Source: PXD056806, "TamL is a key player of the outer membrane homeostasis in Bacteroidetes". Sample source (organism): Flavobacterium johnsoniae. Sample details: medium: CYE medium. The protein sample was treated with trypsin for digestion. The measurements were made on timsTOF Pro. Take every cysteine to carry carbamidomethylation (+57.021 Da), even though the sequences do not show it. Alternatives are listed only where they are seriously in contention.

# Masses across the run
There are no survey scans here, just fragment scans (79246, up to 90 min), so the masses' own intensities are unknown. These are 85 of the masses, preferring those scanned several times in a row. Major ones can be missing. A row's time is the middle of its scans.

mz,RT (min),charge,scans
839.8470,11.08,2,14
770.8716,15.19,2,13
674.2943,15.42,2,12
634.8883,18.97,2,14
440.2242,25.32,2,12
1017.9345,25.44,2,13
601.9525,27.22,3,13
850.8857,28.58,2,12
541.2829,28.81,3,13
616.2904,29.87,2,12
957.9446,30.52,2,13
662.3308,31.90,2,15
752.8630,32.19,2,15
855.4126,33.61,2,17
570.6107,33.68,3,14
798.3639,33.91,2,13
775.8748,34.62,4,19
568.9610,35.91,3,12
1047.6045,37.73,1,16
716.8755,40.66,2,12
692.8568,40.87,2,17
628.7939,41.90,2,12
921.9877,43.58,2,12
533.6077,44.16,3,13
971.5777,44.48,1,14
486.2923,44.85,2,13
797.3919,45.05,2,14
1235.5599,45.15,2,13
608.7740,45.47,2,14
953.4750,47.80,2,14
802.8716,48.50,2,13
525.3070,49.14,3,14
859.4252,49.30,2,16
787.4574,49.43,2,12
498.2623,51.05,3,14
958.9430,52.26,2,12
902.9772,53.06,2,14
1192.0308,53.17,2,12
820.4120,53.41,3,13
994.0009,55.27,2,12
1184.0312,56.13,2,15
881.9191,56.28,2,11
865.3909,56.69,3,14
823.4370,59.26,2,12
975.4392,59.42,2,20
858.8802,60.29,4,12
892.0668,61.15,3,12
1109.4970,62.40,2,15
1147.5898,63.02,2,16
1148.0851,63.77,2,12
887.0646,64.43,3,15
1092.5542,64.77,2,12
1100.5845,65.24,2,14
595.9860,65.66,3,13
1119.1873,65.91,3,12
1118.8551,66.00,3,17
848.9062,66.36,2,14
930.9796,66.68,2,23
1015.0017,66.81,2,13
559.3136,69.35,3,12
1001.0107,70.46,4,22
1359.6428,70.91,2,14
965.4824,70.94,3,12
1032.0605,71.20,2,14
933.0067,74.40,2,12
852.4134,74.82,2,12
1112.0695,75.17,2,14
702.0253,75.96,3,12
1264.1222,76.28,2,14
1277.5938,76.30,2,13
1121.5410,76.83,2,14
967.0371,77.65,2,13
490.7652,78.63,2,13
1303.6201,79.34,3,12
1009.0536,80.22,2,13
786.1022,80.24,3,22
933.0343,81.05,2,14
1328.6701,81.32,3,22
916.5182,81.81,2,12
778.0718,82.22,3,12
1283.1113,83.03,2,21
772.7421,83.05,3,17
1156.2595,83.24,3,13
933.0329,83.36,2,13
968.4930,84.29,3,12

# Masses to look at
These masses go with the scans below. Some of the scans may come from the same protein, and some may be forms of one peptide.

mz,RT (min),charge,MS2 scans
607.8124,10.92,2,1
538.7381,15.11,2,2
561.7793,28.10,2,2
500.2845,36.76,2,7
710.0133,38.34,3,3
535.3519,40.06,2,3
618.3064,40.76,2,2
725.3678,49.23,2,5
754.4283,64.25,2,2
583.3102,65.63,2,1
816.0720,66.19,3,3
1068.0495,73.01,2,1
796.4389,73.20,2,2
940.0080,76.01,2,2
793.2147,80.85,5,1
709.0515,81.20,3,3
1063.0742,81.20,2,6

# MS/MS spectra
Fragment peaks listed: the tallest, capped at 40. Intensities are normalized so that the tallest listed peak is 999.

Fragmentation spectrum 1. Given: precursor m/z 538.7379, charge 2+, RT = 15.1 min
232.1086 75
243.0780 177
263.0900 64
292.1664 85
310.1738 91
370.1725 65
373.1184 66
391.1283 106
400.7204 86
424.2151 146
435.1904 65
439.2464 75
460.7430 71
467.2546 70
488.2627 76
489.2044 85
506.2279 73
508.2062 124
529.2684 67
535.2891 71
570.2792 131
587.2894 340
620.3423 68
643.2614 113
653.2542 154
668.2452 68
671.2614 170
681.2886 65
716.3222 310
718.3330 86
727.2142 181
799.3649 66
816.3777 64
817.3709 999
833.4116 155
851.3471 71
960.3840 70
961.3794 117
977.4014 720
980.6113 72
Fragment assignments:
y2 310.1738
y3 424.2151
y4 587.2894
y5 716.3222
y6 817.3709
y7 977.4014
y7++ 489.2044
b5 653.2542
y2-H2O 292.1664
y6-H2O 799.3649
y7-NH3 960.3840
a2 232.1086
internal CTE-H2O 373.1184
internal CTE 391.1283
internal TEYN 508.2062
Best match: VCTEYNYK
Chance of being right: 99%
Not ruled out: none
Source protein: Adenylosuccinate synthetase (purA, A5FHR3)

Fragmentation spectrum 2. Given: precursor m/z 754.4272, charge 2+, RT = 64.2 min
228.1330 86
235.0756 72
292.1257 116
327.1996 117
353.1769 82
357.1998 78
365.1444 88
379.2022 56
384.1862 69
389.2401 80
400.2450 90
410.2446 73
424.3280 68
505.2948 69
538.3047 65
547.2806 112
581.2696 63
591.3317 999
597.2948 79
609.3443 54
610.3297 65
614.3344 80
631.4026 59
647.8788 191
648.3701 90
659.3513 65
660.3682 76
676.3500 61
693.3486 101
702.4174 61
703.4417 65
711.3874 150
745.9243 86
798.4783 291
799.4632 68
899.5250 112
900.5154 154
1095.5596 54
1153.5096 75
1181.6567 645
Fragment assignments:
y3 389.2401
y7 798.4783
y8 899.5250
y11 1181.6567
y11++ 591.3317
y12++ 647.8788
b3 327.1996
b5 538.3047
b6 609.3443
b7-NH3 693.3486
parent-NH3++ 745.9243
internal PAQI 410.2446
Best match: VNLPNATPAQILEK
Chance of being right: 90%
Not ruled out: none
Source protein: Saccharopine dehydrogenase, NADP-dependent (SAMN05444388_101580, A0A1M5GVA2)

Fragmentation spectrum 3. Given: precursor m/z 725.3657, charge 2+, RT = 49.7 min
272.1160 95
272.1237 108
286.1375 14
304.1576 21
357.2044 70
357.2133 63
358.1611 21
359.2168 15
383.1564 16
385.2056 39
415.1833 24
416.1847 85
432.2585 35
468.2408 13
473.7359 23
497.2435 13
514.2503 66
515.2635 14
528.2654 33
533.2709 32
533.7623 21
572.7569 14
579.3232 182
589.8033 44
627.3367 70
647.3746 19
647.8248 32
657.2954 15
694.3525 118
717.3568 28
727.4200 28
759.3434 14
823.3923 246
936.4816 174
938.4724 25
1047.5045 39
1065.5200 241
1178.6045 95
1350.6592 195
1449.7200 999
Fragment assignments:
y2 304.1576
y3 432.2585
y4 579.3232
y5 694.3525
y6 823.3923
y7 936.4816
y8 1065.5200
y8++ 533.2709
y9 1178.6045
y9++ 589.8033
y11 1350.6592
b3 272.1237
b4 385.2056
b5 514.2503
b6 627.3367
y8-H2O 1047.5045
a4 357.2133
parent 1449.7200
internal GDI 286.1375
internal DIE 358.1611
internal GDIE 415.1833
Best match: VGDIELEDFKER
Chance of being right: 99%
Not ruled out: none
Source protein: Adenylosuccinate synthetase (purA, A5FHR3)

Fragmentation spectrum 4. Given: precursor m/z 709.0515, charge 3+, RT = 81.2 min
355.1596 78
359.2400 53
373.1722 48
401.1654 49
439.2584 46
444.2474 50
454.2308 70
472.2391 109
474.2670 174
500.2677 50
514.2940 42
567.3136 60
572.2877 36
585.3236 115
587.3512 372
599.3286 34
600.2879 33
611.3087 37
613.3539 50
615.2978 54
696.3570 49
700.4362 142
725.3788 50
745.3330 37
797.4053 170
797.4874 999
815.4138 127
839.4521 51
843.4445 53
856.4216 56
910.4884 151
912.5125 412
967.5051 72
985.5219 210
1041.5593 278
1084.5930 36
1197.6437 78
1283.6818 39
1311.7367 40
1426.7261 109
Fragment assignments:
y3 359.2400
y4 474.2670
y5 587.3512
y6 700.4362
y7 797.4874
y8 912.5125
y9 1041.5593
y11 1197.6437
y11++ 599.3286
b4 373.1722
b5 472.2391
b6 585.3236
b8 815.4138
b10 985.5219
b11 1084.5930
b4-H2O 355.1596
b5-H2O 454.2308
b6-H2O 567.3136
b7-H2O 696.3570
b8-H2O 797.4053
b9-H2O 910.4884
b10-H2O 967.5051
a5 444.2474
internal GVED 401.1654
internal DPIL 439.2584
Best match: AATEVLETLGVEDPILDIAR
Chance of being right: 99%
Not ruled out: none
Source protein: Citrate synthase (SAMN05444388_103357, A0A1M5L6G4)

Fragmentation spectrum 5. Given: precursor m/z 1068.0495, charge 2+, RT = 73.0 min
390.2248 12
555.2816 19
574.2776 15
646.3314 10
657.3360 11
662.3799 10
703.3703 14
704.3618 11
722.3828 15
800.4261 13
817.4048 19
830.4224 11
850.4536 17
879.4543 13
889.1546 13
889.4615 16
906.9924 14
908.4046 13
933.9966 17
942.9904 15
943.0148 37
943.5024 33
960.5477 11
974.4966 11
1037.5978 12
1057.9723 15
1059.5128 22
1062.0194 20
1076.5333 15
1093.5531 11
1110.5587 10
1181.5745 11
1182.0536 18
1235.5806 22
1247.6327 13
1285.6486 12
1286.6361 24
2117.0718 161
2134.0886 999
Fragment assignments:
y11 1285.6486
b7 850.4536
b9 1110.5587
b10 1247.6327
b9-NH3 1093.5531
parent-NH3++ 1059.5128
Best match: QFINSFLPYHPTDSVEIK
Chance of being right: 60%
Not ruled out: none
Source protein: Saccharopine dehydrogenase, NADP-dependent (SAMN05444388_101580, A0A1M5GVA2), if the peptide is right

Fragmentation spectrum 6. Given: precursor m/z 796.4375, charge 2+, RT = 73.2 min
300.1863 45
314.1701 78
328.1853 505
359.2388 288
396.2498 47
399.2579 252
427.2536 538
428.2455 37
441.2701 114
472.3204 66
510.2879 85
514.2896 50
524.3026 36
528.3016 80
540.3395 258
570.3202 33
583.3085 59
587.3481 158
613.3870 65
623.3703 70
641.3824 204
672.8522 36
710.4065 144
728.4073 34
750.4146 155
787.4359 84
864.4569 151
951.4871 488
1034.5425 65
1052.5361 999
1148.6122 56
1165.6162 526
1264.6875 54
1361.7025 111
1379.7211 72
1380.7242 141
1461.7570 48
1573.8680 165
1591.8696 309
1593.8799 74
Fragment assignments:
y3 359.2388
y4 472.3204
y5 587.3481
y6 750.4146
y7 864.4569
y8 951.4871
y9 1052.5361
y10 1165.6162
y10++ 583.3085
y11 1264.6875
y12 1379.7211
b3 328.1853
b4 427.2536
b5 540.3395
b6 641.3824
b7 728.4073
y5-NH3 570.3202
y12-H2O 1361.7025
y13-NH3 1461.7570
b6-H2O 623.3703
b7-H2O 710.4065
a3 300.1863
a4 399.2579
a6 613.3870
parent-H2O++ 787.4359
parent 1591.8696
internal VDV 314.1701
Best match: IVDVLTSNYDIIAR
Chance of being right: 99%
Not ruled out: none
Source protein: Adenylosuccinate synthetase (purA, A5FHR3)

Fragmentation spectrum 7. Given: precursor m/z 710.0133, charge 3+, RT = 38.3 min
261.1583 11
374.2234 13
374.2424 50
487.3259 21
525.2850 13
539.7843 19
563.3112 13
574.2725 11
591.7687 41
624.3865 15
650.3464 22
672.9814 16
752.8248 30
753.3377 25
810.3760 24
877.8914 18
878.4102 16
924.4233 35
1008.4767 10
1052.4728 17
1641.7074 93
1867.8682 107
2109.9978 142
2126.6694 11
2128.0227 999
Fragment assignments:
y5 563.3112
y6 650.3464
y7 810.3760
y8 924.4233
y9 1052.4728
y13++ 752.8248
y14 1641.7074
y15++ 877.8914
y16 1867.8682
b2 261.1583
b3 374.2424
b4 487.3259
b5 624.3865
parent 2128.0227
Best match: LFILHADHEQNCSTSTVR
Chance of being right: 99%
Not ruled out: none
Source protein: Citrate synthase (SAMN05444388_103357, A0A1M5L6G4)

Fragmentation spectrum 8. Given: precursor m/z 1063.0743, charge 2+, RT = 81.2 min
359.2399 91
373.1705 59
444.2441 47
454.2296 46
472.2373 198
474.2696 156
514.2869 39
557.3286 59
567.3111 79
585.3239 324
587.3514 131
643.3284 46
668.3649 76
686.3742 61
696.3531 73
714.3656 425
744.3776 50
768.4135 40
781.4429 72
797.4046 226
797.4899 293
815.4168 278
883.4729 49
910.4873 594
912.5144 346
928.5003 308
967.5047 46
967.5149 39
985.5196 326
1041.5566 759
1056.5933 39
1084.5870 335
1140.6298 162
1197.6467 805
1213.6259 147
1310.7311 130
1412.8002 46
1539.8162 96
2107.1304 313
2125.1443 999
Same neutral mass as scan 4, at another charge and at about the same time. Recurring here: that scan's b11, y3, y4, y5, y7, y8, y9 and y11.
Fragment assignments:
y3 359.2399
y4 474.2696
y5 587.3514
y7 797.4899
y8 912.5144
y9 1041.5566
y10 1140.6298
y11 1197.6467
y12 1310.7311
b4 373.1705
b5 472.2373
b6 585.3239
b7 714.3656
b8 815.4168
b9 928.5003
b10 985.5196
b11 1084.5870
b12 1213.6259
b5-H2O 454.2296
b6-H2O 567.3111
b7-H2O 696.3531
b8-H2O 797.4046
b9-H2O 910.4873
b10-H2O 967.5047
a5 444.2441
a6 557.3286
a7 686.3742
a11 1056.5933
parent 2125.1443
Best match: AATEVLETLGVEDPILDIAR
Chance of being right: 99%
Not ruled out: none
Source protein: Citrate synthase (SAMN05444388_103357, A0A1M5L6G4)

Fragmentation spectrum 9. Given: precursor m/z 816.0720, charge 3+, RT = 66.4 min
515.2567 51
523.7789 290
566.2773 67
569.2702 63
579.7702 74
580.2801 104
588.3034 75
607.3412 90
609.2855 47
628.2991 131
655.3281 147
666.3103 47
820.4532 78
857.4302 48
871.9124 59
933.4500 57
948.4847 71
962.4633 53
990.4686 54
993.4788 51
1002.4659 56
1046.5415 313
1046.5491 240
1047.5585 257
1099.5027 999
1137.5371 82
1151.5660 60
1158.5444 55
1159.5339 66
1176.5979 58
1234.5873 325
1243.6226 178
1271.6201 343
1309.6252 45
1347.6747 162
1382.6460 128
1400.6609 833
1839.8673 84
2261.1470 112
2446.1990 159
Fragment assignments:
y5 607.3412
y7 820.4532
y9 1046.5491
y9++ 523.7789
y10++ 588.3034
y19 2261.1470
b10 1158.5444
b10++ 579.7702
b11 1271.6201
b12 1400.6609
b16 1839.8673
y9-NH3++ 515.2567
b12-H2O 1382.6460
b17-NH3++ 962.4633
a11 1243.6226
parent 2446.1990
y9 isotope 1047.5585
Best match: GQNISHFPYNIEPENVTPVYK
Chance of being right: 90%
Not ruled out: none
Source protein: Adenylosuccinate synthetase (purA, A5FHR3)

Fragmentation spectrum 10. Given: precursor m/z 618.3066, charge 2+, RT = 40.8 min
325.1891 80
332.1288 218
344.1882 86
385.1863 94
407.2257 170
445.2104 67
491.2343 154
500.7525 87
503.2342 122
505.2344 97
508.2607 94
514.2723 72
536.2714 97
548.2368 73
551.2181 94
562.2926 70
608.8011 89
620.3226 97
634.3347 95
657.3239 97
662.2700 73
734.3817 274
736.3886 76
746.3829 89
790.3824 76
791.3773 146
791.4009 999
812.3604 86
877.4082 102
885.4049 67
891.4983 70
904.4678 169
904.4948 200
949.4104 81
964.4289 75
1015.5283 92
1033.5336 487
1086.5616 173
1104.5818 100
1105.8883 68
Fragment assignments:
y3 407.2257
y6 734.3817
y7 791.4009
y8 904.4948
y9 1033.5336
y10 1104.5818
b3 332.1288
b4 445.2104
y9-H2O 1015.5283
y9-H2O++ 508.2607
y10-H2O 1086.5616
b8-NH3 812.3604
internal GNVN 385.1863
Best match: MAEIGNVNYPK
Chance of being right: 99%
Not ruled out: none
Source protein: Esterase (Fjoh_0827, A5FLR2)

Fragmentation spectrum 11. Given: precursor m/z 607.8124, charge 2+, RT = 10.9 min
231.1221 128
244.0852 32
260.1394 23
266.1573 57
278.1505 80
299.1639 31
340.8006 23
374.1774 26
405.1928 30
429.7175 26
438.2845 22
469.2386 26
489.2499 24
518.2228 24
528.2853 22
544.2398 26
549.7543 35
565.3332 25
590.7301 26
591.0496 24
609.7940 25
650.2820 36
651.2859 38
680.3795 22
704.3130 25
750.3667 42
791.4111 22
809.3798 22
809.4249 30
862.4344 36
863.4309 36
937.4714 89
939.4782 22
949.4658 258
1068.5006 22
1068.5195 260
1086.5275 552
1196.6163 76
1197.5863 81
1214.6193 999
Fragment assignments:
y2 278.1505
y5 650.2820
y7 862.4344
y8 949.4658
y9 1086.5275
b2 266.1573
b8 937.4714
b8++ 469.2386
b9 1068.5195
y4-H2O 518.2228
b7-NH3 791.4111
parent 1214.6193
y7 isotope 863.4309
Best match: KHSLVNEEMK
Chance of being right: 99%
Not ruled out: none
Source protein: Citrate synthase (SAMN05444388_103357, A0A1M5L6G4)

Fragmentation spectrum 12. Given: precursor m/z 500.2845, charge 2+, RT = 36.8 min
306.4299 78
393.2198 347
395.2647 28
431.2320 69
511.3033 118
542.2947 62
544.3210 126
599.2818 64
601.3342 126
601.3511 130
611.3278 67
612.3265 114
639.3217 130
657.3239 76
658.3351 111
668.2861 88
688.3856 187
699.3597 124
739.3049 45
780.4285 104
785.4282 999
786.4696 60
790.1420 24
Fragment assignments:
y3 431.2320
y4 544.3210
y5 601.3511
y6 688.3856
y7 785.4282
y7++ 393.2198
internal PSGIFH 639.3217
Best match: TIPSGIFHK
Chance of being right: 99%
Not ruled out: none
Source protein: Adenylosuccinate synthetase (purA, A5FHR3)

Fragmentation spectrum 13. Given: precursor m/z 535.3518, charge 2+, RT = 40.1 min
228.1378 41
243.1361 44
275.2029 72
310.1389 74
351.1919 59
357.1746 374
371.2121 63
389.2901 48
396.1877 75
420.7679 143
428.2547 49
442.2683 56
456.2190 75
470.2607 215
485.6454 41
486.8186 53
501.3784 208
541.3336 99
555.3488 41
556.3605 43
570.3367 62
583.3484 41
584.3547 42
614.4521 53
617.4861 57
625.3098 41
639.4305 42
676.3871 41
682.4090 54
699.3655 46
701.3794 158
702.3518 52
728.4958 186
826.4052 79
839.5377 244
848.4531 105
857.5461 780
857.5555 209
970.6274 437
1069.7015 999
Fragment assignments:
y2 275.2029
y4 501.3784
y5 614.4521
y6 728.4958
y7 857.5461
y8 970.6274
b6 682.4090
y7-H2O 839.5377
y7-NH3++ 420.7679
internal IEN 357.1746
internal IENI 470.2607
Best match: VIENIILKK
Chance of being right: 70%
Not ruled out: VIENLILKK, probability 25%
I/L variants: identical fragment masses.
Source protein: Esterase (Fjoh_0827, A5FLR2)

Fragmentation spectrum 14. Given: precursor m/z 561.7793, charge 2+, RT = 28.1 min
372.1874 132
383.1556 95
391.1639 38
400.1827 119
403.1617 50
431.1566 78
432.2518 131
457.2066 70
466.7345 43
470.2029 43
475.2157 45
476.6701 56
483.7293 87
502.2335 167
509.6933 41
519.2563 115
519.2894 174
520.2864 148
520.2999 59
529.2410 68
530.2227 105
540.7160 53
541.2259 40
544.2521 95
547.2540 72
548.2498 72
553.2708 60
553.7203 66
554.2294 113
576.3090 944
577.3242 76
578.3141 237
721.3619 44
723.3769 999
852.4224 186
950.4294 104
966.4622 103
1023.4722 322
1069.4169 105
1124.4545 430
Fragment assignments:
y4 432.2518
y5 519.2894
y6 576.3090
y7 723.3769
y8 852.4224
y9 966.4622
y9++ 483.7293
y10 1023.4722
b4 400.1827
b5 547.2540
y9-NH3++ 475.2157
b4-NH3 383.1556
b5-H2O 529.2410
b5-NH3 530.2227
a4 372.1874
a5 519.2563
parent-NH3++ 553.2708
Best match: VGNEFGSVTGR
Chance of being right: 99%
Not ruled out: none
Source protein: Adenylosuccinate synthetase (purA, A5FHR3)

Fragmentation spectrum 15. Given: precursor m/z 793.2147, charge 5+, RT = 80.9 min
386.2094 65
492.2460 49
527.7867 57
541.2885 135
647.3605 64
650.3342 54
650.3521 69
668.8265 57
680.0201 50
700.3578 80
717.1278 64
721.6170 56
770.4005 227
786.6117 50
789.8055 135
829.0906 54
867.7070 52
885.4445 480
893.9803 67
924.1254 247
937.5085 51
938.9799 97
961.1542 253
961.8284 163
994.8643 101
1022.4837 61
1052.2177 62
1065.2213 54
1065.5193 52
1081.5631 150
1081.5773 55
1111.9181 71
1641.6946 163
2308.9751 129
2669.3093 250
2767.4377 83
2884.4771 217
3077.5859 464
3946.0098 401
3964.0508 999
Fragment assignments:
y6 650.3521
y14 1641.6946
y23 2669.3093
y25+++ 961.1542
y27 3077.5859
y30+++ 1111.9181
b7 700.3578
b9 885.4445
b11 1081.5631
parent-NH3^5 789.8055
Best match: LPTGPYAANPVIVNALDKLFILHADHEQNCSTSTVR
Chance of being right: 60%
Not ruled out: none
Source protein: Citrate synthase (SAMN05444388_103357, A0A1M5L6G4), if the peptide is right

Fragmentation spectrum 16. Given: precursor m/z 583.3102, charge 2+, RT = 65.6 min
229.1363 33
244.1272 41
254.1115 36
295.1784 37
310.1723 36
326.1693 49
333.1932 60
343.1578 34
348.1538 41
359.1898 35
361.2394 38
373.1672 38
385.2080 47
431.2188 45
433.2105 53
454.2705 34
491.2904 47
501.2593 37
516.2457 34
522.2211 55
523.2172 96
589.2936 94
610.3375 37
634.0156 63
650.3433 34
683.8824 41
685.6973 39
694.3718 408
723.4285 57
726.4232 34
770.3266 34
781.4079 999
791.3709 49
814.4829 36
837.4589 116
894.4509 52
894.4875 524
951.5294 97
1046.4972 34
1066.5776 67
Fragment assignments:
y3 361.2394
y6 694.3718
y7 781.4079
y8 894.4875
b4 385.2080
y5-H2O++ 310.1723
b3-H2O 254.1115
a3 244.1272
Best match: GDVLSGFETLK
Chance of being right: 90%
Not ruled out: none
Source protein: Adenylosuccinate synthetase (purA, A5FHR3)

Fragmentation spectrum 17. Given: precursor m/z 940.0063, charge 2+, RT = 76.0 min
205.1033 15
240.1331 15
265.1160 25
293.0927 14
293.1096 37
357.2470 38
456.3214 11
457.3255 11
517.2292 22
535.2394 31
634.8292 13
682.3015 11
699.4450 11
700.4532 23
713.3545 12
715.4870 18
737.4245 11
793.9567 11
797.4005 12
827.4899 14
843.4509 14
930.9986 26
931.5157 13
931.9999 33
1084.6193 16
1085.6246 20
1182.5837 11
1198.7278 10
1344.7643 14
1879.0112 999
Fragment assignments:
y3 357.2470
y4 456.3214
y7 827.4899
y9 1084.6193
y11 1344.7643
y12++ 737.4245
y13++ 793.9567
b2 293.1096
b4 535.2394
b5 682.3015
b4-H2O 517.2292
a2 265.1160
parent-H2O++ 930.9986
parent 1879.0112
y9 isotope 1085.6246
Best match: EYIEFIEKEIEVPIK
Chance of being right: 99%
Not ruled out: none
Source protein: Adenylosuccinate synthetase (purA, A5FHR3)

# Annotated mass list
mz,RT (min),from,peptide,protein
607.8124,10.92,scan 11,KHSLVNEEMK,Citrate synthase (A0A1M5L6G4)
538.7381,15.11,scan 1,VCTEYNYK,purA
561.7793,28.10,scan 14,VGNEFGSVTGR,purA
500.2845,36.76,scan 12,TIPSGIFHK,purA
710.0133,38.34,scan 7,LFILHADHEQNCSTSTVR,Citrate synthase (A0A1M5L6G4)
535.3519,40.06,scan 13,VIENIILKK (I or L uncertain),Esterase (A5FLR2)
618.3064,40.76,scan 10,MAEIGNVNYPK,Esterase (A5FLR2)
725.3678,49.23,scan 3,VGDIELEDFKER,purA
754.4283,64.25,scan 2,VNLPNATPAQILEK,"Saccharopine dehydrogenase, NADP-dependent (A0A1M5GVA2)"
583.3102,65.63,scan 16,GDVLSGFETLK,purA
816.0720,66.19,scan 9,GQNISHFPYNIEPENVTPVYK,purA
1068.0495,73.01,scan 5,QFINSFLPYHPTDSVEIK (uncertain),"Saccharopine dehydrogenase, NADP-dependent (A0A1M5GVA2), if the peptide is right"
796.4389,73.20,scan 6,IVDVLTSNYDIIAR,purA
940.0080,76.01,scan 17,EYIEFIEKEIEVPIK,purA
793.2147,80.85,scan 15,LPTGPYAANPVIVNALDKLFILHADHEQNCSTSTVR (uncertain),"Citrate synthase (A0A1M5L6G4), if the peptide is right"
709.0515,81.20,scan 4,AATEVLETLGVEDPILDIAR,Citrate synthase (A0A1M5L6G4)
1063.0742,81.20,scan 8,AATEVLETLGVEDPILDIAR,Citrate synthase (A0A1M5L6G4)

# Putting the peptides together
- Scans 1, 3, 6, 9, 12, 14, 16 and 17: 8 peptides of Adenylosuccinate synthetase (purA, A5FHR3). These scans cover residues 19-32, 54-62, 148-159, 293-303, 332-371 and 395-409 of its 423 residues.
- Scans 4, 7, 8 and 11: 3 peptides of Citrate synthase (SAMN05444388_103357, A0A1M5L6G4). These scans cover residues 109-118, 222-239 and 322-341 of its 425 residues. Scan 15 may belong here too.
- Scans 10 and 13: 2 peptides of Esterase (Fjoh_0827, A5FLR2). These scans cover residues 304-312 and 321-331 of its 388 residues.